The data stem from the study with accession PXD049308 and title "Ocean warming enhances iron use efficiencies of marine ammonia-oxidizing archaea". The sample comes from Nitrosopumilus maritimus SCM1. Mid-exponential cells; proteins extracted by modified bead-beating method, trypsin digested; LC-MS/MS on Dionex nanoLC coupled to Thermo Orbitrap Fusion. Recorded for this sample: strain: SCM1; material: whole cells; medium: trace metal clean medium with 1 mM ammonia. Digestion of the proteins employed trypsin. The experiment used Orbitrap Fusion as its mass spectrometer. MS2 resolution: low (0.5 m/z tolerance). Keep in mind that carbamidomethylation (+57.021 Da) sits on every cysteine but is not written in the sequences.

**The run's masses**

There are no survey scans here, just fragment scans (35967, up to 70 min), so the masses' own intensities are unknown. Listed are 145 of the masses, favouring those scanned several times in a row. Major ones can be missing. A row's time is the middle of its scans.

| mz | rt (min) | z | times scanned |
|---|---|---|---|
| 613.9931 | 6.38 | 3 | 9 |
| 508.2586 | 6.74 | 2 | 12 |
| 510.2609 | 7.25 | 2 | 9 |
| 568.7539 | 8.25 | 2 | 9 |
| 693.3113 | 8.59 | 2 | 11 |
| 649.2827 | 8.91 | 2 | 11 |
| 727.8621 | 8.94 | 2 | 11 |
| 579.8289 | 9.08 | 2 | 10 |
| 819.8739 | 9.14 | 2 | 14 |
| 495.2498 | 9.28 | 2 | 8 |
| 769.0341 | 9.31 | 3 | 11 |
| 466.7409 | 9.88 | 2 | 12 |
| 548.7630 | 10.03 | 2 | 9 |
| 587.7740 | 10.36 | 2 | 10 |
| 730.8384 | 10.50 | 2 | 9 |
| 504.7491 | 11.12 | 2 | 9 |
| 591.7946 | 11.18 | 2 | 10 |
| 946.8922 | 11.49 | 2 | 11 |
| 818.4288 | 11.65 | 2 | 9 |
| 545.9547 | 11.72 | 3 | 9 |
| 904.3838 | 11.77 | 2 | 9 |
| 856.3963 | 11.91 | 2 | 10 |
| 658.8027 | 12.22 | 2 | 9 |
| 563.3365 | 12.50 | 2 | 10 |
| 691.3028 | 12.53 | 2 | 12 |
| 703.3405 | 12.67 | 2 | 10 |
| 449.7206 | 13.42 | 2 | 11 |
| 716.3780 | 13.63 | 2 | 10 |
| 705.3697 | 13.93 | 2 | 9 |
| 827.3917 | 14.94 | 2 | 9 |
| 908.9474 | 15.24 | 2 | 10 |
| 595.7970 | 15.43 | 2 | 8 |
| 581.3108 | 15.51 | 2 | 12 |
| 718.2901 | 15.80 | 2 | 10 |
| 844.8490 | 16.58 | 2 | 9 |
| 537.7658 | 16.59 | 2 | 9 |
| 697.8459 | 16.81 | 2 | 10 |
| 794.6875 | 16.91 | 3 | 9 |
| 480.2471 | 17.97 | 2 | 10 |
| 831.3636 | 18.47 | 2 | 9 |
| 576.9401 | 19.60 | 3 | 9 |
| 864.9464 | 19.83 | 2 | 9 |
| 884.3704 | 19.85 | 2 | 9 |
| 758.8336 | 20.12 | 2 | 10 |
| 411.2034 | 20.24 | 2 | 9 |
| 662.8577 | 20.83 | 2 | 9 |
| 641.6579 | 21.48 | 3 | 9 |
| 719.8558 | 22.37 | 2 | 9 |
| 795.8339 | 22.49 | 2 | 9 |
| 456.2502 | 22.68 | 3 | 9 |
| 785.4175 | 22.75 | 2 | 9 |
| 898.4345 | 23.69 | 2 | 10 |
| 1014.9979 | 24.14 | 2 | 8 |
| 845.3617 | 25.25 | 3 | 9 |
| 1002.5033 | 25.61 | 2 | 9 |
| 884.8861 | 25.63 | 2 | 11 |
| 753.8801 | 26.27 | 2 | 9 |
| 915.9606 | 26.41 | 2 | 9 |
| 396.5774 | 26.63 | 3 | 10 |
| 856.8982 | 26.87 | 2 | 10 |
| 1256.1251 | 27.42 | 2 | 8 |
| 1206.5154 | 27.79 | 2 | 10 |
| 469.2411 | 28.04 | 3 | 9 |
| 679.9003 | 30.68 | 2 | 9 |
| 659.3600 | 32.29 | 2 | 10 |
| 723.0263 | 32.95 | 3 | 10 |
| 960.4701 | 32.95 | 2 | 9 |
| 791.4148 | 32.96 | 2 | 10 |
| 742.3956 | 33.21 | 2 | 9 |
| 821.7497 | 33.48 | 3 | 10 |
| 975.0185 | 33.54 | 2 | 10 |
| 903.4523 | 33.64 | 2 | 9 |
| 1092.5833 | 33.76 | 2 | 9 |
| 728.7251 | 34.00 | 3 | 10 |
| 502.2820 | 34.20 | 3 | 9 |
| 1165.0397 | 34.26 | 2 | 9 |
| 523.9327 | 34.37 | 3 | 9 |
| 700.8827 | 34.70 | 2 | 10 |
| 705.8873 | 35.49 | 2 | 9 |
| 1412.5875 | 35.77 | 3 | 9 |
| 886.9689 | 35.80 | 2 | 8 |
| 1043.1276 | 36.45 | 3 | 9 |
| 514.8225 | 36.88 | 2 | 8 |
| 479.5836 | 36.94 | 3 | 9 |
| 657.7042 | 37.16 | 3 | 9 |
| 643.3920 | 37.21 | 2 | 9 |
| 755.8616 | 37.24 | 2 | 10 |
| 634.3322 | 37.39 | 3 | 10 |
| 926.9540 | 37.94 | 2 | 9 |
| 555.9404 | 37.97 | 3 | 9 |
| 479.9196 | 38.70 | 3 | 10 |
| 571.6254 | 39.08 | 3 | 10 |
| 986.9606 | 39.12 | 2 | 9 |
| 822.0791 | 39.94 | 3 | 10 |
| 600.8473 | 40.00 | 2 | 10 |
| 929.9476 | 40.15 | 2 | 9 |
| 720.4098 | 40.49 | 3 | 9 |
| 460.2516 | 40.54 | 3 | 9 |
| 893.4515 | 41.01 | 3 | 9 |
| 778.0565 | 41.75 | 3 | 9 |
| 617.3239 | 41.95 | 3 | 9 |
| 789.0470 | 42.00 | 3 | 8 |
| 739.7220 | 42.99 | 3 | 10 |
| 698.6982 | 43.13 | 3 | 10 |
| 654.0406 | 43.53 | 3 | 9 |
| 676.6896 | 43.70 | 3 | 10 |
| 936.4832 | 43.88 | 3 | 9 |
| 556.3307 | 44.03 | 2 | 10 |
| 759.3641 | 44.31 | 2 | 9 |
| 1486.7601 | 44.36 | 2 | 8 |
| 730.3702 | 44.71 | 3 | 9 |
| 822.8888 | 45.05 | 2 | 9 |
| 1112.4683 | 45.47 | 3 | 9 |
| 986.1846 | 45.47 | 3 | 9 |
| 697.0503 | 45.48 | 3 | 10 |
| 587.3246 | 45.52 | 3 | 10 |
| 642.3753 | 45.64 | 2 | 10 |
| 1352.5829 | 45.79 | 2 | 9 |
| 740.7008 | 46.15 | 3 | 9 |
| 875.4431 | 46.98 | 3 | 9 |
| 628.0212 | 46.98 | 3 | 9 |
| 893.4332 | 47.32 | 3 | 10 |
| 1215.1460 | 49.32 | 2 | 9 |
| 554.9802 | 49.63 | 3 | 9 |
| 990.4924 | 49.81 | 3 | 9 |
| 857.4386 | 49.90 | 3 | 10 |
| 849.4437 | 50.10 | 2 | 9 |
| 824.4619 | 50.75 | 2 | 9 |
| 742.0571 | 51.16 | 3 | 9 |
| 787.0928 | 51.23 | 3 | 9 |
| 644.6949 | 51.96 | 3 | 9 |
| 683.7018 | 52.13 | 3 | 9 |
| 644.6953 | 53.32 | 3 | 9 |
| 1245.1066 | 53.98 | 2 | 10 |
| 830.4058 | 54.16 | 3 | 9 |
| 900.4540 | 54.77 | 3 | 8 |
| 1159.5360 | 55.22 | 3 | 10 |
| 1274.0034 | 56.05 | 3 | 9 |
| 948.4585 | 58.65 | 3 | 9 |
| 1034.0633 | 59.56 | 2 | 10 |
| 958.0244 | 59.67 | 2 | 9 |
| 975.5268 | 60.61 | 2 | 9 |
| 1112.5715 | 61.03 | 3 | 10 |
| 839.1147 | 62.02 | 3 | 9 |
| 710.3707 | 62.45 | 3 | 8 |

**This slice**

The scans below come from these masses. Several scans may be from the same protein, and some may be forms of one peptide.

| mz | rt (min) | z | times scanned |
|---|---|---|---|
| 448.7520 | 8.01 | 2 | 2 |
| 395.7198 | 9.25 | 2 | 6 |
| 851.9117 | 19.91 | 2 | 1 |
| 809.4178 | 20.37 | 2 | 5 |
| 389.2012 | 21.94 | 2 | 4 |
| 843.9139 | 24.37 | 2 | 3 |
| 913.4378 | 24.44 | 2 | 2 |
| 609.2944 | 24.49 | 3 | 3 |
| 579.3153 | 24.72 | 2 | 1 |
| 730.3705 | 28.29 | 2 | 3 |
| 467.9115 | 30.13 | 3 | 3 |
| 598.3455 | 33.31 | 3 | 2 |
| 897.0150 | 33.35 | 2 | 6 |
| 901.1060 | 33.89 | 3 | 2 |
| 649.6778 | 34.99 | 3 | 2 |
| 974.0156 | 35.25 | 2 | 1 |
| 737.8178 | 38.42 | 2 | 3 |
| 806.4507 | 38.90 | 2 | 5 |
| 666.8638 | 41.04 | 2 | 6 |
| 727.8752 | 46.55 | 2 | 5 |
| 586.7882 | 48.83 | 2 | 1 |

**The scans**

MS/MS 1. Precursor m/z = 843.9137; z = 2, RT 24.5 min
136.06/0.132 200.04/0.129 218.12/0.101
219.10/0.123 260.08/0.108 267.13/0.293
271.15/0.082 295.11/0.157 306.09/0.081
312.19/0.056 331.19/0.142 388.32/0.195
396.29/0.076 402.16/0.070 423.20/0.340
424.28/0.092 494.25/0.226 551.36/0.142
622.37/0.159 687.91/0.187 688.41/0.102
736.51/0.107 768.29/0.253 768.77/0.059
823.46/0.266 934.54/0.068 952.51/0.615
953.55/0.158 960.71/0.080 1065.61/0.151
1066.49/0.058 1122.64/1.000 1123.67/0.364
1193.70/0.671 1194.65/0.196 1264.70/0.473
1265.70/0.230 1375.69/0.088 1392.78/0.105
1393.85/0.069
Peptide: YMQAAGIESNAYGLAK
Estimated confidence: very high, 99%
Peaks accounted for: y2+ at 218.12, a2+ at 267.13, b2+ at 295.11, y3+ at 331.19, y4+ at 388.32, b3+ at 423.20, b3+ iso1 at 424.28, b4+ at 494.25, y5+ at 551.36, y6+ or b6+ at 622.37, y14-H2O++ at 687.91, y7+ at 736.51, y8+ at 823.46, y9-H2O+ at 934.54, y9+ at 952.51, y9+ iso1 at 953.55, y10+ at 1065.61, y10+ iso1 at 1066.49, y11+ at 1122.64, y11+ iso1 at 1123.67, y12+ at 1193.70, y12+ iso1 at 1194.65, y13+ at 1264.70, y13+ iso1 at 1265.70, y14-NH3+ at 1375.69, y14+ at 1392.78, y14+ iso1 at 1393.85

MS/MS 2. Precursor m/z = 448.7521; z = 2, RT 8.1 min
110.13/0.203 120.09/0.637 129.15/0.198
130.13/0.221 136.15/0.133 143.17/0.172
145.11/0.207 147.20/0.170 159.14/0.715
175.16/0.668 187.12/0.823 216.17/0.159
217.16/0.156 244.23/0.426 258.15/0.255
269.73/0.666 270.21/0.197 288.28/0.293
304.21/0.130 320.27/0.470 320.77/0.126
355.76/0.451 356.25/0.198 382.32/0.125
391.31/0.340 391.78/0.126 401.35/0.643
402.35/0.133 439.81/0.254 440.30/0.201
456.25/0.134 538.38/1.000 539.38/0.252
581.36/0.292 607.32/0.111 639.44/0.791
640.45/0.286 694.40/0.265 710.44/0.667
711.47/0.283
Peptide: DAATHLIR
Estimated confidence: very high, 99%
Peaks accounted for: Imm-H at 110.13, a2+ at 159.14, y1+ at 175.16, b2+ at 187.12, b3+ at 258.15, y4++ at 269.73, y2-H2O+ at 270.21, y2+ at 288.28, y5++ at 320.27, y6++ at 355.76, y7++ at 391.31, y3+ at 401.35, y3+ iso1 at 402.35, precursor-H2O++ at 439.81, y4+ at 538.38, y4+ iso1 at 539.38, a6+ at 581.36, y5+ at 639.44, y5+ iso1 at 640.45, a7+ at 694.40, y6+ at 710.44, y6+ iso1 at 711.47

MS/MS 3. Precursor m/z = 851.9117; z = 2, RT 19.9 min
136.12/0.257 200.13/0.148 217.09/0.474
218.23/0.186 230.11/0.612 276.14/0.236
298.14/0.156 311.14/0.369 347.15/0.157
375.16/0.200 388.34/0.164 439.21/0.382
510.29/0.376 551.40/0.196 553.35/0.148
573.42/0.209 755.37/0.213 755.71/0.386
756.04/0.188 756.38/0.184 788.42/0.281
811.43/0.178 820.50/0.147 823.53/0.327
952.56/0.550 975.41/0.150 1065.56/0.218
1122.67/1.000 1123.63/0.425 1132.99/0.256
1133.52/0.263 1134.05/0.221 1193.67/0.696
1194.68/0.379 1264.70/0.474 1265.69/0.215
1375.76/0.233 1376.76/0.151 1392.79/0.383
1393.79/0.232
Compared with scan 1, the neutral mass is about 16.00 Da heavier. Shared peaks include that scan's y5+, y8+, y9+, y10+, y11+, y12+, y13+ and y14+. Moved by the same mass: scan 1's b2+ to 311.14, b3+ to 439.21, b4+ to 510.29.
Peptide: YM(+15.99)QAAGIESNAYGLAK
Estimated confidence: very high, 99%
Peaks accounted for: y2-H2O+ at 200.13, y2+ at 218.23, b2+ at 311.14, y4+ at 388.34, b3+ at 439.21, b4+ at 510.29, y5+ at 551.40, a5+ at 553.35, y8+ at 823.53, y9+ at 952.56, y10+ at 1065.56, y11+ at 1122.67, y11+ iso1 at 1123.63, y12+ at 1193.67, y12+ iso1 at 1194.68, y13+ at 1264.70, y13+ iso1 at 1265.69, y14-NH3+ at 1375.76, y14-NH3+ iso1 at 1376.76, y14+ at 1392.79, y14+ iso1 at 1393.79

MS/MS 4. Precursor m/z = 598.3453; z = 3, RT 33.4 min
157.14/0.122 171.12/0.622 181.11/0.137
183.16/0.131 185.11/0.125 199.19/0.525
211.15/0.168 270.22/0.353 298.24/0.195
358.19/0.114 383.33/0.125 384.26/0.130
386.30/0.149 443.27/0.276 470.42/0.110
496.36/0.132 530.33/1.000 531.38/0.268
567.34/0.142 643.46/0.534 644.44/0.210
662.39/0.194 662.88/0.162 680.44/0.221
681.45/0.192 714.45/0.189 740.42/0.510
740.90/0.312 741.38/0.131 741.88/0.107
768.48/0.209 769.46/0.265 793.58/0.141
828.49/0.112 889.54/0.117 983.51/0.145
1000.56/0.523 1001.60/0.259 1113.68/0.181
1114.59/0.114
Peptide: VVAISPLIGDNAISGPAAK
Estimated confidence: very high, 99%
Peaks accounted for: a2+ at 171.12, b2-H2O+ at 181.11, b2+ at 199.19, b3+ at 270.22, b4+ at 383.33, y4+ at 386.30, y5+ at 443.27, b5+ at 470.42, y6+ at 530.33, y6+ iso1 at 531.38, b6+ at 567.34, y7+ at 643.46, y7+ iso1 at 644.44, y14++ or b7-H2O+ at 662.39, b7+ at 680.44, y8+ at 714.45, b8+ at 793.58, y9+ at 828.49, y11-NH3+ at 983.51, y11+ at 1000.56, y11+ iso1 at 1001.60, y12+ at 1113.68, y12+ iso1 at 1114.59

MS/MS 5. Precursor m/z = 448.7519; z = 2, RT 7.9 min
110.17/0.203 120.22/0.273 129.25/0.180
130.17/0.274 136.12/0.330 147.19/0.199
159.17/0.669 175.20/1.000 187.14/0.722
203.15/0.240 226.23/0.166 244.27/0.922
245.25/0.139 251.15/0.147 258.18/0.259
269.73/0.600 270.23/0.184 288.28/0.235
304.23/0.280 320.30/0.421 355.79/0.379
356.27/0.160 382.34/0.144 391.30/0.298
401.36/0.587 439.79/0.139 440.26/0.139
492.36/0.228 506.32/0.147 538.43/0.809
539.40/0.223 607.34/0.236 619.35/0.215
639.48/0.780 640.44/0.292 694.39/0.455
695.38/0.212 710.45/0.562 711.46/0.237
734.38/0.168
The same precursor as scan 2 and at about the same time. Recurring here: scan 2's y3+, y4+, y4++, y5+, y5++, y6+, y6++ and y7++.
Peptide: DAATHLIR
Estimated confidence: very high, 99%
Peaks accounted for: Imm-H at 110.17, a2+ at 159.17, y1+ at 175.20, b2+ at 187.14, b3+ at 258.18, y4++ at 269.73, y2-H2O+ at 270.23, y2+ at 288.28, y5++ at 320.30, y6++ at 355.79, y7++ at 391.30, y3+ at 401.36, precursor-H2O++ at 439.79, y4+ at 538.43, y4+ iso1 at 539.40, y5+ at 639.48, y5+ iso1 at 640.44, y6+ at 710.45, y6+ iso1 at 711.46

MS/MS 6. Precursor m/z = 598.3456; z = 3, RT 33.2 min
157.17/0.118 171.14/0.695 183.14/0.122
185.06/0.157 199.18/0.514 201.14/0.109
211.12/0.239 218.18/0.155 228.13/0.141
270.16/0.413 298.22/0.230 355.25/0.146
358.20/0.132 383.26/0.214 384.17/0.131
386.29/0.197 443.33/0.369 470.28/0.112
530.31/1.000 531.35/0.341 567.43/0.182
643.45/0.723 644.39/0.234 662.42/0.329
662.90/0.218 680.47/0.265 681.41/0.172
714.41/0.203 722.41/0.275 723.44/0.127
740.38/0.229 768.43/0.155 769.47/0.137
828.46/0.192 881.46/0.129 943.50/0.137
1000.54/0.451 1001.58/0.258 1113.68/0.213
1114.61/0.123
The same precursor as scan 4 and at about the same time. Shared peaks include scan 4's y4+, y5+, y6+, y7+, y8+, y9+, y11+ and y12+.
Peptide: VVAISPLIGDNAISGPAAK
Estimated confidence: very high, 99%
Peaks accounted for: a2+ at 171.14, b2+ at 199.18, y2-NH3+ at 201.14, y2+ at 218.18, b3+ at 270.16, b4+ at 383.26, y4+ at 386.29, y5+ at 443.33, b5+ at 470.28, y6+ at 530.31, y6+ iso1 at 531.35, b6+ at 567.43, y7+ at 643.45, y7+ iso1 at 644.39, y14++ at 662.42, b7+ at 680.47, y8+ at 714.41, y9+ at 828.46, y10+ at 943.50, y11+ at 1000.54, y11+ iso1 at 1001.58, y12+ at 1113.68, y12+ iso1 at 1114.61

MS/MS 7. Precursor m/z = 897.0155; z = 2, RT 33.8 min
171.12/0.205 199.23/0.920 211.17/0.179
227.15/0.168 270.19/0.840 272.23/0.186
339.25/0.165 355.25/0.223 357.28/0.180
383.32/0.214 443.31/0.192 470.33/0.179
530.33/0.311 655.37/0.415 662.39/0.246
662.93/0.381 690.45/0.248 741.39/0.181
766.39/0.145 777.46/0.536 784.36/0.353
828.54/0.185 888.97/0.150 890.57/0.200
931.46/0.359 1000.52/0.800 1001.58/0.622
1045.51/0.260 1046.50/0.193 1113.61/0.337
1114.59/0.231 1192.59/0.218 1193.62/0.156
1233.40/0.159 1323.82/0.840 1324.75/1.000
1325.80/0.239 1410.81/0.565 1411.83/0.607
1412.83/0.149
The same neutral mass as scan 6, at another charge. Shared peaks include scan 6's b3+, b4+, b5+, y5+, y6+, y9+, y11+ and y12+.
Peptide: VVAISPLIGDNAISGPAAK
Estimated confidence: very high, 99%
Peaks accounted for: a2+ at 171.12, b2+ at 199.23, b3+ at 270.19, y3-NH3+ at 272.23, a4+ at 355.25, b4+ at 383.32, y5+ at 443.31, b5+ at 470.33, y6+ at 530.33, b7-H2O+ or y14++ at 662.39, y9+ at 828.54, y11+ at 1000.52, y11+ iso1 at 1001.58, y12+ at 1113.61, y12+ iso1 at 1114.59, y14+ at 1323.82, y15+ at 1410.81, y15+ iso1 at 1411.83

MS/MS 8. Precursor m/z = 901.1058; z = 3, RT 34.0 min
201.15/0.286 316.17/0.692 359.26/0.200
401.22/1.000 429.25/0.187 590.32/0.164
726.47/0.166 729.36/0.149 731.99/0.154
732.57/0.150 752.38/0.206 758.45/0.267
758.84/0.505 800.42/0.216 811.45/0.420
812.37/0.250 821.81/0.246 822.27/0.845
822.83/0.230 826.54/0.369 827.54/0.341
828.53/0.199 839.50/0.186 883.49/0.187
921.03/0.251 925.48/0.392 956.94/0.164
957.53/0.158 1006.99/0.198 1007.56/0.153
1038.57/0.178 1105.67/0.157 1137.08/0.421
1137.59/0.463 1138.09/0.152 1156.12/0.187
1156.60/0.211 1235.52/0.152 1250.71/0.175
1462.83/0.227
Peptide: AEDLPYTASGM(+15.99)SPDVLINPHAFPSR
Estimated confidence: very high, 99%
Peaks accounted for: b2+ at 201.15, b3+ at 316.17, y3+ at 359.26, a4+ at 401.22, b4+ at 429.25, b14++ at 726.47, y13++ at 731.99, y21+++ at 758.84, y7+ at 811.45, y7+ iso1 at 812.37, y17++ at 921.03, y8+ at 925.48, y18++ at 956.94, y19++ at 1006.99, y9+ at 1038.57, y21++ at 1137.08, y11+ at 1250.71, y13+ at 1462.83

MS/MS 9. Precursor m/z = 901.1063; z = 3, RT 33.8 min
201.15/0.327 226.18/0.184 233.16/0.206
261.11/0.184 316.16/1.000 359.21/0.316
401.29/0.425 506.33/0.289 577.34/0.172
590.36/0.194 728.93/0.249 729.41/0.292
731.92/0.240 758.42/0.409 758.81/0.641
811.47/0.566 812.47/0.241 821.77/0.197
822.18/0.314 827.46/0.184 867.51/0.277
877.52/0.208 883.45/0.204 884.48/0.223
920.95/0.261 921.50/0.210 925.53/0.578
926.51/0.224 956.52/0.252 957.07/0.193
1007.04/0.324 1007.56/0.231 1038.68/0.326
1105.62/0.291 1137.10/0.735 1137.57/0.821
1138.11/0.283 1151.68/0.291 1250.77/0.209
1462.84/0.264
Same precursor as scan 8 and at about the same time. Shared peaks include that scan's y11+, y13+, y13++, y17++, y18++, y19++, y21++ and y21+++.
Peptide: AEDLPYTASGM(+15.99)SPDVLINPHAFPSR
Estimated confidence: very high, 99%
Peaks accounted for: b2+ at 201.15, b3+ at 316.16, y3+ at 359.21, a4+ at 401.29, y4+ at 506.33, y5+ at 577.34, y13++ at 731.92, y21+++ at 758.81, y7+ at 811.47, y7+ iso1 at 812.47, y16++ at 877.52, y17++ at 920.95, y8+ at 925.53, y8+ iso1 at 926.51, y18++ at 956.52, y19++ at 1007.04, y9+ at 1038.68, y21++ at 1137.10, y10+ at 1151.68, y11+ at 1250.77, y13+ at 1462.84

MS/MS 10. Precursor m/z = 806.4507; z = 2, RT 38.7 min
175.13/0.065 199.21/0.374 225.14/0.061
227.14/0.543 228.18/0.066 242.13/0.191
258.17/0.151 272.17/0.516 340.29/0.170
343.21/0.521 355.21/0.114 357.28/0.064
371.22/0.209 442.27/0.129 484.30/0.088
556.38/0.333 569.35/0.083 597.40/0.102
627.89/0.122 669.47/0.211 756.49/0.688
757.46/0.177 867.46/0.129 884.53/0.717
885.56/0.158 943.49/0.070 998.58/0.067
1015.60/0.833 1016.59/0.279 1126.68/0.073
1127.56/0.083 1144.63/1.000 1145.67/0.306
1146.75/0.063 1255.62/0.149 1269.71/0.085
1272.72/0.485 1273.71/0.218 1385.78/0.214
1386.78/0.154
Peptide: LLLQEMQSLNVAPR
Estimated confidence: very high, 99%
Peaks accounted for: y1+ at 175.13, a2+ at 199.21, b2+ at 227.14, y2+ at 272.17, b3+ at 340.29, y3+ at 343.21, y4+ at 442.27, y5+ at 556.38, a5+ at 569.35, b5+ at 597.40, y11-H2O++ at 627.89, y6+ at 669.47, y7+ at 756.49, y7+ iso1 at 757.46, y8-NH3+ at 867.46, y8+ at 884.53, y8+ iso1 at 885.56, b8+ at 943.49, y9-NH3+ at 998.58, y9+ at 1015.60, y9+ iso1 at 1016.59, y10-H2O+ at 1126.68, y10-NH3+ at 1127.56, y10+ at 1144.63, y10+ iso1 at 1145.67, y11-NH3+ at 1255.62, b11+ at 1269.71, y11+ at 1272.72, y11+ iso1 at 1273.71, y12+ at 1385.78, y12+ iso1 at 1386.78

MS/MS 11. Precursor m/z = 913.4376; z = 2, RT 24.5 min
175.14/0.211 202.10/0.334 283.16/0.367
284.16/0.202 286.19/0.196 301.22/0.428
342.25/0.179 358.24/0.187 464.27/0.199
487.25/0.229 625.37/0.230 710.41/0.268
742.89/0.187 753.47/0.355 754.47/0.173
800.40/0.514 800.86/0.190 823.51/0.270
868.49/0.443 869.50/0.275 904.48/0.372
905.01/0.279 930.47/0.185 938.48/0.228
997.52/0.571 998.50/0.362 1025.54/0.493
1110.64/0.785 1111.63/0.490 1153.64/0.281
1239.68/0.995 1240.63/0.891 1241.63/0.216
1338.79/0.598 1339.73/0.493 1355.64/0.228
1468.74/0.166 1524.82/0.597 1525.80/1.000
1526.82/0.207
Peptide: LLDESDKSDIFVCER
Estimated confidence: very high, 99%
Peaks accounted for: y1+ at 175.14, y2-H2O+ at 286.19, b3+ at 342.25, y3+ at 464.27, y5+ at 710.41, y12++ at 742.89, y13++ at 800.40, y6+ at 823.51, precursor-H2O++ at 904.48, y7+ at 938.48, y8+ at 1025.54, y9+ at 1153.64, y11+ at 1355.64

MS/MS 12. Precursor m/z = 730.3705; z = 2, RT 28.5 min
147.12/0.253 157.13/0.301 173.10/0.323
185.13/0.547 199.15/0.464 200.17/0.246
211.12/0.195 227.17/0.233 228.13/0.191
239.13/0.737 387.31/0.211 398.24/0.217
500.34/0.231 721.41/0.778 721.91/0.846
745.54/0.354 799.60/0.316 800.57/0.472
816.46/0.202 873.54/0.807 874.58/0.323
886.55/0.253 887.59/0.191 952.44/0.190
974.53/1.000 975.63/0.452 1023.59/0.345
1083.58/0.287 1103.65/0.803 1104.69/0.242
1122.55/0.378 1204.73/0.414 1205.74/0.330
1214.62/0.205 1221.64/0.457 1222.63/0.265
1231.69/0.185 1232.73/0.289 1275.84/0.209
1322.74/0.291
Peptide: HTVVASEMIDMVK
Estimated confidence: very high, 99%
Peaks accounted for: y1+ at 147.12, a2+ at 211.12, b2+ at 239.13, precursor-H2O++ at 721.41, y8+ at 952.44, y9+ at 1023.59, b10+ at 1083.58, y10+ at 1122.55, b11+ at 1214.62, y11+ at 1221.64, y11+ iso1 at 1222.63, y12+ at 1322.74

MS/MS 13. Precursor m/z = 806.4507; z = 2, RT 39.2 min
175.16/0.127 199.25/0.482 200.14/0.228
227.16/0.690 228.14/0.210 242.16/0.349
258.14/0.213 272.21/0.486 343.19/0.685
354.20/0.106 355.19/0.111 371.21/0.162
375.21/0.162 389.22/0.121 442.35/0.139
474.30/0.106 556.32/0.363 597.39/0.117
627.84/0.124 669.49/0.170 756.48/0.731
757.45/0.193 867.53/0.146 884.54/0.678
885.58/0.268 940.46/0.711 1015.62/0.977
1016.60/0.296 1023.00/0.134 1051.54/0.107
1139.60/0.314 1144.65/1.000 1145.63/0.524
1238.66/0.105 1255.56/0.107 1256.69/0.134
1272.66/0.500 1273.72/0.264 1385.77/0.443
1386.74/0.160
The same precursor as scan 10. Shared peaks include that scan's y5+, y6+, y7+, y8+, y9+, y10+, y11+ and y12+.
Peptide: LLLQEMQSLNVAPR
Estimated confidence: very high, 99%
Peaks accounted for: y1+ at 175.16, a2+ at 199.25, b2+ at 227.16, y2+ at 272.21, y3+ at 343.19, y4+ at 442.35, y5+ at 556.32, b5+ at 597.39, y11-H2O++ at 627.84, y6+ at 669.49, y7+ at 756.48, y7+ iso1 at 757.45, y8-NH3+ at 867.53, y8+ at 884.54, y8+ iso1 at 885.58, y9+ at 1015.62, y9+ iso1 at 1016.60, y10+ at 1144.65, y10+ iso1 at 1145.63, y11-NH3+ at 1255.56, y11+ at 1272.66, y11+ iso1 at 1273.72, y12+ at 1385.77, y12+ iso1 at 1386.74

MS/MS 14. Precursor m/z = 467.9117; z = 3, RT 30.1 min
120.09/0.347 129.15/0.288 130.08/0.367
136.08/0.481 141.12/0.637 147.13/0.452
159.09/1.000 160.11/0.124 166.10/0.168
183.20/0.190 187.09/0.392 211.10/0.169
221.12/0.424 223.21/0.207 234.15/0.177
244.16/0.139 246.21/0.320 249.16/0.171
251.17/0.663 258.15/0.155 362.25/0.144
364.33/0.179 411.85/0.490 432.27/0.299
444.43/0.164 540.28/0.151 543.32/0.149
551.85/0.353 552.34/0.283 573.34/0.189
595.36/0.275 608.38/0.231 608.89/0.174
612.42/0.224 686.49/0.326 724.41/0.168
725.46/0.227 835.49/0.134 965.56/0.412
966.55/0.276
Peptide: GELHLQEYWVK
Estimated confidence: very high, 99%
Peaks accounted for: y1-H2O+ at 129.15, y1-NH3+ at 130.08, Imm-Y at 136.08, y1+ at 147.13, Imm-W at 159.09, b2+ at 187.09, y2+ at 246.21, y3+ at 432.27, y8++ at 551.85, y4+ at 595.36, y9++ at 608.38, y5+ at 724.41, y7+ at 965.56, y7+ iso1 at 966.55

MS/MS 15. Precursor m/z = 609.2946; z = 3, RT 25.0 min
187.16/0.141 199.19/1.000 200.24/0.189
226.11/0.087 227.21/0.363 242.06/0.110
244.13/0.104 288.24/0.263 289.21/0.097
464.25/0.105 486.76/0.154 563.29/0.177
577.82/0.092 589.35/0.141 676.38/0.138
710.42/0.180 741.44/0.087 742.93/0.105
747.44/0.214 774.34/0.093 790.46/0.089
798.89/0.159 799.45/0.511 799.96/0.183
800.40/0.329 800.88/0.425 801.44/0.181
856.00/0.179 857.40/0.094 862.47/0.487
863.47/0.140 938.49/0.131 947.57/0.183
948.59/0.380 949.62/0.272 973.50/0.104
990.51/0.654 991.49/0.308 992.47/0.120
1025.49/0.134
The same neutral mass as scan 11, at another charge. The peaks in common include that scan's y3+, y5+, y7+, y8+ and y12++.
Peptide: LLDESDKSDIFVCER
Estimated confidence: very high, 99%
Peaks accounted for: a2+ at 199.19, b2+ at 227.21, y3+ at 464.25, y4+ at 563.29, y5+ at 710.42, y12++ at 742.93, y7+ at 938.49, y8+ at 1025.49

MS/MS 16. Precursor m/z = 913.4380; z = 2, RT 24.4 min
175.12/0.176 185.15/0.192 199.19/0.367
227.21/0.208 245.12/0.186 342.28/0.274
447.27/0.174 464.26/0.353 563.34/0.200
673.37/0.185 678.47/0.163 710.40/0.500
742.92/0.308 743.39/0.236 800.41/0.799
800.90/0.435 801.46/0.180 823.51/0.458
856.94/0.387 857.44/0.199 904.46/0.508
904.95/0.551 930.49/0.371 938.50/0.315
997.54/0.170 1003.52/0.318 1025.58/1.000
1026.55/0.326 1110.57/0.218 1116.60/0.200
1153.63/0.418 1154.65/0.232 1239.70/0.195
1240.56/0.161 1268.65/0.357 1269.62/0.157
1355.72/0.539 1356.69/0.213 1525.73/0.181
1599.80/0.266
Same neutral mass as scan 15, at another charge. The peaks in common include that scan's b2+, y3+, y4+, y5+, y7+, y8+ and y12++.
Peptide: LLDESDKSDIFVCER
Estimated confidence: very high, 99%
Peaks accounted for: y1+ at 175.12, a2+ at 199.19, b2+ at 227.21, b3+ at 342.28, y3-NH3+ at 447.27, y3+ at 464.26, y4+ at 563.34, b6+ at 673.37, y11++ at 678.47, y5+ at 710.40, y12++ at 742.92, y13++ at 800.41, y6+ at 823.51, y14++ at 856.94, precursor-H2O++ at 904.46, y7+ at 938.50, b9+ at 1003.52, y8+ at 1025.58, y8+ iso1 at 1026.55, b10+ at 1116.60, y9+ at 1153.63, y9+ iso1 at 1154.65, y10+ at 1268.65, y10+ iso1 at 1269.62, y11+ at 1355.72, y11+ iso1 at 1356.69, y13+ at 1599.80

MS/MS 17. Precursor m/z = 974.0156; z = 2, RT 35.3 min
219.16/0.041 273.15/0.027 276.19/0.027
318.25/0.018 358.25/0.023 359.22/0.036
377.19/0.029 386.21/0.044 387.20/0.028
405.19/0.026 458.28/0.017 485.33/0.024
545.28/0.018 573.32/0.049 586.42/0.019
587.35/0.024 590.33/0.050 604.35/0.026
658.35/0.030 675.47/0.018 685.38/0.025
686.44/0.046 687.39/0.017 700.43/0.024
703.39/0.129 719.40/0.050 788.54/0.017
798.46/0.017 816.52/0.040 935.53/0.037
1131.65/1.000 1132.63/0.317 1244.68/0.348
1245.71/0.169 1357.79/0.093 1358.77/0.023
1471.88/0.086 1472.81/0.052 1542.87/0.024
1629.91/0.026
Peptide: FAVSANIIPVTDNSIETR
Estimated confidence: very high, 99%
Peaks accounted for: b2+ at 219.16, y2+ at 276.19, b3+ at 318.25, a4+ at 377.19, b5-H2O+ at 458.28, b6-NH3+ at 573.32, y5-H2O+ at 587.35, b6+ at 590.33, a7+ at 675.47, b7-H2O+ at 685.38, b7-NH3+ at 686.44, b7-NH3+ iso1 at 687.39, b7+ at 703.39, y6+ at 719.40, a8+ at 788.54, b8-H2O+ at 798.46, b8+ at 816.52, y8+ at 935.53, y10+ at 1131.65, y10+ iso1 at 1132.63, y11+ at 1244.68, y11+ iso1 at 1245.71, y12+ at 1357.79, y12+ iso1 at 1358.77, y13+ at 1471.88, y13+ iso1 at 1472.81, y15+ at 1629.91

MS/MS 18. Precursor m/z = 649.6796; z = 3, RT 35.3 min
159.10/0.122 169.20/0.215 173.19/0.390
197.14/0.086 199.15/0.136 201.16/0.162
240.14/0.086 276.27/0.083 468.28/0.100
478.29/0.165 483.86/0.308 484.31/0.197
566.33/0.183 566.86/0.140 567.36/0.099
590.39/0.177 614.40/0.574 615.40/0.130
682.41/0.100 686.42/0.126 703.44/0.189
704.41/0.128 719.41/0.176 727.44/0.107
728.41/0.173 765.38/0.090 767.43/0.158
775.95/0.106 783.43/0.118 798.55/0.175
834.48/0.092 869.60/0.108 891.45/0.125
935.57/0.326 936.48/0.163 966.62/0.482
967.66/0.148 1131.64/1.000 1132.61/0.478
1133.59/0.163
Same neutral mass as scan 17, in a different charge state and at about the same time. The peaks in common include that scan's b6+, b7+, y2+, y6+, y8+ and y10+.
Peptide: FAVSANIIPVTDNSIETR
Estimated confidence: high, 90%
Peaks accounted for: b2-H2O+ at 201.16, y2+ at 276.27, y8++ at 468.28, y10++ at 566.33, b6+ at 590.39, b7-NH3+ at 686.42, b7+ at 703.44, y6+ at 719.41, y13-H2O++ at 727.44, b8-H2O+ at 798.55, y7+ at 834.48, y8+ at 935.57, y8+ iso1 at 936.48, y10+ at 1131.64, y10+ iso1 at 1132.61

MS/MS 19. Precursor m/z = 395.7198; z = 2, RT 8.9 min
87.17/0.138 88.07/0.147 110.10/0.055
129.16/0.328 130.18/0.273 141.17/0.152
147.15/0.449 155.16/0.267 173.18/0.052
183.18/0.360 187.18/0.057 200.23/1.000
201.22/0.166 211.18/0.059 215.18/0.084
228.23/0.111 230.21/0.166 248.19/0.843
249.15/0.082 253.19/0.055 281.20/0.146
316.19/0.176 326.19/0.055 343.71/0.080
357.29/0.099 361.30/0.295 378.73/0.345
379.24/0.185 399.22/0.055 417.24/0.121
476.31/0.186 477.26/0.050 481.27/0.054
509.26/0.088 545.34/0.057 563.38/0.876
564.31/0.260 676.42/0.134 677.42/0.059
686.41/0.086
Peptide: NLSDITK
Estimated confidence: very high, 99%
Peaks accounted for: a1+ at 87.17, y1-H2O+ at 129.16, y1+ at 147.15, a2+ at 200.23, b2-NH3+ at 211.18, b2+ at 228.23, y2-H2O+ at 230.21, y2+ at 248.19, y3+ at 361.30, y4+ at 476.31, y4+ iso1 at 477.26, y5-H2O+ at 545.34, y5+ at 563.38, y5+ iso1 at 564.31, y6+ at 676.42, y6+ iso1 at 677.42

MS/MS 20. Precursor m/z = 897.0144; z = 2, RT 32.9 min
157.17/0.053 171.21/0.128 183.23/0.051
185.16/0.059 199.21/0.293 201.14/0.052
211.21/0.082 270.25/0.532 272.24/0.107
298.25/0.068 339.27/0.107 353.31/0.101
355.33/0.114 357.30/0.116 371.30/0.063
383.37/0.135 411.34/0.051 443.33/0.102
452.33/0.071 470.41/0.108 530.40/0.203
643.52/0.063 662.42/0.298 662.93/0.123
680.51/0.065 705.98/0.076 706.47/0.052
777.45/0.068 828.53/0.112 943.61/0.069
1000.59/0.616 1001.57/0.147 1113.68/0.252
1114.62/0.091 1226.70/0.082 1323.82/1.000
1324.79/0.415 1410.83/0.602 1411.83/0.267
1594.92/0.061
The same neutral mass as scan 4, at another charge and at about the same time. Shared peaks include that scan's b5+, b7+, y5+, y6+, y7+, y9+, y11+ and y12+.
Peptide: VVAISPLIGDNAISGPAAK
Estimated confidence: very high, 99%
Peaks accounted for: a2+ at 171.21, b2+ at 199.21, y2-NH3+ at 201.14, b3+ at 270.25, y3-NH3+ at 272.24, a4+ at 355.33, b4+ at 383.37, y5+ at 443.33, b5-H2O+ at 452.33, b5+ at 470.41, y6+ at 530.40, y7+ at 643.52, b7-H2O+ or y14++ at 662.42, b7+ at 680.51, y15++ at 705.98, y9+ at 828.53, y10+ at 943.61, y11+ at 1000.59, y11+ iso1 at 1001.57, y12+ at 1113.68, y12+ iso1 at 1114.62, y13+ at 1226.70, y14+ at 1323.82, y14+ iso1 at 1324.79, y15+ at 1410.83, y15+ iso1 at 1411.83, y17+ at 1594.92

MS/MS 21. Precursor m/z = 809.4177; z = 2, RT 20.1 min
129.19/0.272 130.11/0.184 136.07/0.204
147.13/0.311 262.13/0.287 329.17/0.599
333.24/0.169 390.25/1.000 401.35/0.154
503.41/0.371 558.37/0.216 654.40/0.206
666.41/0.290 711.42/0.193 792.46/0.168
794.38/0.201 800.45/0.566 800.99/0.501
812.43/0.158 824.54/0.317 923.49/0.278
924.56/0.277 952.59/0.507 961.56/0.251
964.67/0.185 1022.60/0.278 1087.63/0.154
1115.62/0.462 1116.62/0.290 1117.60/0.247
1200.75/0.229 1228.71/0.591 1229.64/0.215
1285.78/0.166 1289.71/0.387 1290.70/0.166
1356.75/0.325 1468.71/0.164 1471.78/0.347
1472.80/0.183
Peptide: GRDPVEGIQYIGADK
Estimated confidence: very high, 99%
Peaks accounted for: y1-H2O+ at 129.19, Imm-Y at 136.07, y1+ at 147.13, y2+ at 262.13, b3+ at 329.17, y3+ at 333.24, y4+ at 390.25, y5+ at 503.41, b10++ at 558.37, b6+ at 654.40, y6+ at 666.41, b7+ at 711.42, y7+ at 794.38, precursor-H2O++ at 800.45, b8+ at 824.54, b9+ at 952.59, y9+ at 964.67, a10+ at 1087.63, b10+ at 1115.62, b10+ iso1 at 1116.62, b11+ at 1228.71, b11+ iso1 at 1229.64, b12+ at 1285.78, y12+ at 1289.71, y12+ iso1 at 1290.70, b13+ at 1356.75, b14+ at 1471.78, b14+ iso1 at 1472.80

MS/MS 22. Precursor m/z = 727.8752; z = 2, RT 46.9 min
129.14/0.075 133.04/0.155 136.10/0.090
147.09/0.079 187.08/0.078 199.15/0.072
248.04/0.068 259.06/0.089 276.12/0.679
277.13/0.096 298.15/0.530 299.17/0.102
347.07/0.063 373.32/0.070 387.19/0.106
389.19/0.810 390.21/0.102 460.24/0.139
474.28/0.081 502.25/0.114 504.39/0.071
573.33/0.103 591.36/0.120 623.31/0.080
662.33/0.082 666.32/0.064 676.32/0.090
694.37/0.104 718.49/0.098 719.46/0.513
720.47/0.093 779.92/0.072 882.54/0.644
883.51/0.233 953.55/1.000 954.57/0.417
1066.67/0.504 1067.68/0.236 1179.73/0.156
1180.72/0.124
Peptide: DCLIAYGASMILK
Estimated confidence: very high, 99%
Peaks accounted for: y1-H2O+ at 129.14, Imm-Y at 136.10, y1+ at 147.09, a2+ at 248.04, b2-NH3+ at 259.06, b2+ at 276.12, y3+ at 373.32, b3+ at 389.19, b3+ iso1 at 390.21, a4+ at 474.28, b4+ at 502.25, y4+ at 504.39, b5+ at 573.33, y5+ at 591.36, y6+ at 662.33, y7+ at 719.46, y7+ iso1 at 720.47, y8+ at 882.54, y8+ iso1 at 883.51, y9+ at 953.55, y9+ iso1 at 954.57, y10+ at 1066.67, y10+ iso1 at 1067.68, y11+ at 1179.73, y11+ iso1 at 1180.72

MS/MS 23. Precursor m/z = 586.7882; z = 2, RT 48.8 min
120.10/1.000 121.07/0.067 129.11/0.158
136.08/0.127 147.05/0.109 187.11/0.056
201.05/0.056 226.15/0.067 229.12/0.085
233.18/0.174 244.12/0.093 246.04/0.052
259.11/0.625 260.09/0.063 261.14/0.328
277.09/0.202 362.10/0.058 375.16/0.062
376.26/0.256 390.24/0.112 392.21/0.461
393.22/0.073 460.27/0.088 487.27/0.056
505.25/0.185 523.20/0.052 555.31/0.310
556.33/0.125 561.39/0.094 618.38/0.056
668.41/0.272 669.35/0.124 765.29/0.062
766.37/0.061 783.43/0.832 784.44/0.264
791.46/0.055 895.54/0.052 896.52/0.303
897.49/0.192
Peptide: (+42.01)-SFLDLYMNK
Estimated confidence: very high, 99%
Peaks accounted for: Imm-F at 120.10, y1-H2O+ at 129.11, Imm-Y at 136.08, y1+ at 147.05, y2-NH3+ at 244.12, b2-H2O+ at 259.11, y2+ at 261.14, b2+ at 277.09, a3+ at 362.10, y3-NH3+ at 375.16, b3+ at 390.24, y3+ at 392.21, y3+ iso1 at 393.22, b4-H2O+ at 487.27, b4+ at 505.25, y4+ at 555.31, y4+ iso1 at 556.33, b5+ at 618.38, y5+ at 668.41, y5+ iso1 at 669.35, y6-H2O+ at 765.29, y6+ at 783.43, y6+ iso1 at 784.44, y7+ at 896.52, y7+ iso1 at 897.49

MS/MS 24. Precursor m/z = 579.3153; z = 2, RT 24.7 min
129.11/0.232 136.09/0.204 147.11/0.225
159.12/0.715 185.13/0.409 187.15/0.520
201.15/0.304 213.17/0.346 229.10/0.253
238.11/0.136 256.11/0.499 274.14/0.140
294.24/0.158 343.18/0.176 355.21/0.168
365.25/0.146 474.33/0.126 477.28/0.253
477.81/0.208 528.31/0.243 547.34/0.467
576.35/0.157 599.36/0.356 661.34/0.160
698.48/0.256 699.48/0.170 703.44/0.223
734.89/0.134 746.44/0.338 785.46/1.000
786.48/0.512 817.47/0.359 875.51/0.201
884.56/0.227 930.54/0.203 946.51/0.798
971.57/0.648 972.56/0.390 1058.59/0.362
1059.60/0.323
Peptide: VSSVSVAYAFK
Estimated confidence: very high, 99%
Peaks accounted for: y1-H2O+ at 129.11, Imm-Y at 136.09, y1+ at 147.11, a2+ at 159.12, b2+ at 187.15, b3-H2O+ at 256.11, b3+ at 274.14, y2+ at 294.24, b4-H2O+ at 355.21, y3+ at 365.25, y9-H2O++ at 477.28, y4+ at 528.31, y5+ at 599.36, y6+ at 698.48, y7+ at 785.46, y7+ iso1 at 786.48, y8+ at 884.56, y9+ at 971.57, y9+ iso1 at 972.56, y10+ at 1058.59

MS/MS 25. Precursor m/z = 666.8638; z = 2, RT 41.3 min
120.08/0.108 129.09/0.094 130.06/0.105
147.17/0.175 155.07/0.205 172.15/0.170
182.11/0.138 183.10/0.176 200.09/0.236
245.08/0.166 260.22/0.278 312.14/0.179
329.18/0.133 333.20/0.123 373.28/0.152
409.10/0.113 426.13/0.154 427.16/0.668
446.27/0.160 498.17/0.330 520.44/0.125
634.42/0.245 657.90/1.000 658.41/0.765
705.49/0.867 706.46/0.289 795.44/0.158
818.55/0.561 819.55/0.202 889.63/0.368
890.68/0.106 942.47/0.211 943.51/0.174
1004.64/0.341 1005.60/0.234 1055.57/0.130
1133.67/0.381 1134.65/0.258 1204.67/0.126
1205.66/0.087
Peptide: QAEDALANFILK
Estimated confidence: very high, 99%
Peaks accounted for: Imm-F at 120.08, y1-H2O+ at 129.09, y1-NH3+ at 130.06, y1+ at 147.17, a2+ at 172.15, b2-H2O+ at 182.11, b2-NH3+ at 183.10, b2+ at 200.09, y2+ at 260.22, b3-NH3+ at 312.14, b3+ at 329.18, y3+ at 373.28, b4-H2O+ at 426.13, b4-NH3+ at 427.16, b5-NH3+ at 498.17, y4+ at 520.44, y5+ at 634.42, precursor-H2O++ at 657.90, y6+ at 705.49, y6+ iso1 at 706.46, b8-H2O+ at 795.44, y7+ at 818.55, y7+ iso1 at 819.55, y8+ at 889.63, y8+ iso1 at 890.68, b9-H2O+ at 942.47, y9+ at 1004.64, y9+ iso1 at 1005.60, b10-H2O+ at 1055.57, y10+ at 1133.67, y10+ iso1 at 1134.65, y11+ at 1204.67, y11+ iso1 at 1205.66

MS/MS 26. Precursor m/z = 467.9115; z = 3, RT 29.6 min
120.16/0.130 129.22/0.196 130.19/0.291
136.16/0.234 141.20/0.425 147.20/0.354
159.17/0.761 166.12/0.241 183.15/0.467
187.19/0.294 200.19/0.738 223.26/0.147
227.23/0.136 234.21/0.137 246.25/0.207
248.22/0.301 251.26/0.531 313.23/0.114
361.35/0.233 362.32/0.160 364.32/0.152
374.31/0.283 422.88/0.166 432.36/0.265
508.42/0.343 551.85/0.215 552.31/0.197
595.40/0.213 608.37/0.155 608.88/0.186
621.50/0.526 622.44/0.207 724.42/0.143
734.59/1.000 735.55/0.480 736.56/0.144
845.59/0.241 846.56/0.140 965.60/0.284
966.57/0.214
Same precursor as scan 14. The peaks in common include scan 14's y1+, y2+, y3+, y4+, y5+, y7+, y8++ and y9++.
Peptide: GELHLQEYWVK
Estimated confidence: very high, 99%
Peaks accounted for: y1-H2O+ at 129.22, y1-NH3+ at 130.19, Imm-Y at 136.16, y1+ at 147.20, Imm-W at 159.17, b2+ at 187.19, y2+ at 246.25, y3+ at 432.36, y8++ at 551.85, y4+ at 595.40, y9++ at 608.37, y5+ at 724.42, y7+ at 965.60, y7+ iso1 at 966.57

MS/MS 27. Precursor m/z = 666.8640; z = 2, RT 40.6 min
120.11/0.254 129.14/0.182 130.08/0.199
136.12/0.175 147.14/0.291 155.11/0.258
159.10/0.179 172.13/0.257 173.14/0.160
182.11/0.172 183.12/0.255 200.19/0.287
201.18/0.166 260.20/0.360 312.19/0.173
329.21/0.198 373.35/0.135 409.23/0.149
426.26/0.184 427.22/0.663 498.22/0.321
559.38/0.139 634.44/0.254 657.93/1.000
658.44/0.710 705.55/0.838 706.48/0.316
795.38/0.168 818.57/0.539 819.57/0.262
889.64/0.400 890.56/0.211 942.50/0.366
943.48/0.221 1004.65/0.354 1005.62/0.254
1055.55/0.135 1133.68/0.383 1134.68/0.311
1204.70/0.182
The same precursor as scan 25. Shared peaks include scan 25's y3+, y5+, y6+, y7+, y8+, y9+, y10+ and y11+.
Peptide: QAEDALANFILK
Estimated confidence: very high, 99%
Peaks accounted for: Imm-F at 120.11, y1-H2O+ at 129.14, y1-NH3+ at 130.08, y1+ at 147.14, a2+ at 172.13, b2-H2O+ at 182.11, b2-NH3+ at 183.12, b2+ at 200.19, y2+ at 260.20, b3-NH3+ at 312.19, b3+ at 329.21, y3+ at 373.35, b4-H2O+ at 426.26, b4-NH3+ at 427.22, b5-NH3+ at 498.22, y5+ at 634.44, precursor-H2O++ at 657.93, y6+ at 705.55, y6+ iso1 at 706.48, b8-H2O+ at 795.38, y7+ at 818.57, y7+ iso1 at 819.57, y8+ at 889.64, y8+ iso1 at 890.56, b9-H2O+ at 942.50, y9+ at 1004.65, y9+ iso1 at 1005.62, b10-H2O+ at 1055.55, y10+ at 1133.68, y10+ iso1 at 1134.68, y11+ at 1204.70

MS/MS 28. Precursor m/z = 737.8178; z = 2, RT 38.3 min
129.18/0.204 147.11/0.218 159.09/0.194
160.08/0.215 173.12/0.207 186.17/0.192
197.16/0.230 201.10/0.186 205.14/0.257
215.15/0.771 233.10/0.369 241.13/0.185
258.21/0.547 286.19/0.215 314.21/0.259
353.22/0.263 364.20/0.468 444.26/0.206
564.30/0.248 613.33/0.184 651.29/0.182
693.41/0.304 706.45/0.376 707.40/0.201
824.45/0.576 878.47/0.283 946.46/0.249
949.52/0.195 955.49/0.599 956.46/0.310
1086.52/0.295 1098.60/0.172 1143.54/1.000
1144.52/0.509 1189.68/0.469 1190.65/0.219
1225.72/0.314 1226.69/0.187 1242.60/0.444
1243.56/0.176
Peptide: MTVGMMMESICGK
Estimated confidence: very high, 99%
Peaks accounted for: y1-H2O+ at 129.18, y1+ at 147.11, y2-H2O+ at 186.17, a2+ at 205.14, b2-H2O+ at 215.15, b2+ at 233.10, b3-H2O+ at 314.21, y3+ at 364.20, y5+ at 564.30, b6+ at 651.29, y6+ at 693.41, y7+ at 824.45, y8+ at 955.49, y8+ iso1 at 956.46, y9+ at 1086.52, y10+ at 1143.54, y10+ iso1 at 1144.52, y11+ at 1242.60, y11+ iso1 at 1243.56

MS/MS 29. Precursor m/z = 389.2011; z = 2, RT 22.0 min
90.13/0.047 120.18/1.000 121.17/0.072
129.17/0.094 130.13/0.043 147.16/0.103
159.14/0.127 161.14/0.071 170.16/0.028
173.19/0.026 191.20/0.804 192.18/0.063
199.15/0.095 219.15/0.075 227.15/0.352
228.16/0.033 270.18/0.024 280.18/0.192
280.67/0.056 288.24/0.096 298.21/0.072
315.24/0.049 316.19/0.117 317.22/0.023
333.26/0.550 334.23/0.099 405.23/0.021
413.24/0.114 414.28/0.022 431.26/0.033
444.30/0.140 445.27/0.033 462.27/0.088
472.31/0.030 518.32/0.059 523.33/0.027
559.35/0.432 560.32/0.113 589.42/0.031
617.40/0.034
Peptide: unassigned

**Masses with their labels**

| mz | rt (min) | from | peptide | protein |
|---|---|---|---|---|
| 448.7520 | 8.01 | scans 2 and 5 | DAATHLIR | LPPG domain containing protein (A9A393) |
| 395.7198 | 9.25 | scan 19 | NLSDITK | LPPG domain containing protein (A9A393) |
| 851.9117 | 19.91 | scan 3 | YM(+15.99)QAAGIESNAYGLAK | LPPG domain containing protein (A9A393) |
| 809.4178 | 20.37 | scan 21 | GRDPVEGIQYIGADK | LPPG domain containing protein (A9A393) |
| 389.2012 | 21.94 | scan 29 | unknown | - |
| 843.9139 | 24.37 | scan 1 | YMQAAGIESNAYGLAK | LPPG domain containing protein (A9A393) |
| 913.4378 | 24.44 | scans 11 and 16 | LLDESDKSDIFVCER | DNA-directed RNA polymerase subunit beta (A9A459) |
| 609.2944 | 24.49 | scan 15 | LLDESDKSDIFVCER | DNA-directed RNA polymerase subunit beta (A9A459) |
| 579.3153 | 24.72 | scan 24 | VSSVSVAYAFK | DNA-directed RNA polymerase subunit beta (A9A459) |
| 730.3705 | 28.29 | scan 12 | HTVVASEMIDMVK | Agmatinase (A9A2B0) |
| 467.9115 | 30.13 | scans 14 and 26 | GELHLQEYWVK | LPPG domain containing protein (A9A393) |
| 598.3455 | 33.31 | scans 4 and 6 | VVAISPLIGDNAISGPAAK | LPPG domain containing protein (A9A393) |
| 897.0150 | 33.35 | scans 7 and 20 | VVAISPLIGDNAISGPAAK | LPPG domain containing protein (A9A393) |
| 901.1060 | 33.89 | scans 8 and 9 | AEDLPYTASGM(+15.99)SPDVLINPHAFPSR | DNA-directed RNA polymerase subunit beta (A9A459) |
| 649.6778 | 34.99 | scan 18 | FAVSANIIPVTDNSIETR | LPPG domain containing protein (A9A393) |
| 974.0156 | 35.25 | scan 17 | FAVSANIIPVTDNSIETR | LPPG domain containing protein (A9A393) |
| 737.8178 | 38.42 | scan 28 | MTVGMMMESICGK | DNA-directed RNA polymerase subunit beta (A9A459) |
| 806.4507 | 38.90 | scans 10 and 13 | LLLQEMQSLNVAPR | DNA-directed RNA polymerase subunit beta (A9A459) |
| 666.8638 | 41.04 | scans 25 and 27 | QAEDALANFILK | LPPG domain containing protein (A9A393) |
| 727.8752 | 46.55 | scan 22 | DCLIAYGASMILK | DNA-directed RNA polymerase subunit beta (A9A459) |
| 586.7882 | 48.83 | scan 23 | (+42.01)-SFLDLYMNK | Agmatinase (A9A2B0) |

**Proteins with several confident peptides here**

- Scans 1, 2, 3, 4, 5, 6, 7, 14, 17, 18, 19, 20, 21, 25, 26 and 27: 8 peptides of LPPG domain containing protein (Nmar_0626, A9A393). These scans cover residues 104-111, 120-126, 132-149, 155-165, 168-182, 230-264 and 304-315 of its 319 residues.
- Scans 8, 9, 10, 11, 13, 15, 16, 22, 24 and 28: 6 peptides of DNA-directed RNA polymerase subunit beta (Nmar_0347, A9A459). These scans cover residues 890-927, 1030-1042, 1045-1059 and 1084-1108 of its 1115 residues.
- Scans 12 and 23: 2 peptides of Agmatinase (Nmar_0925, A9A2B0). These scans cover residues 2-10 and 80-92 of its 291 residues.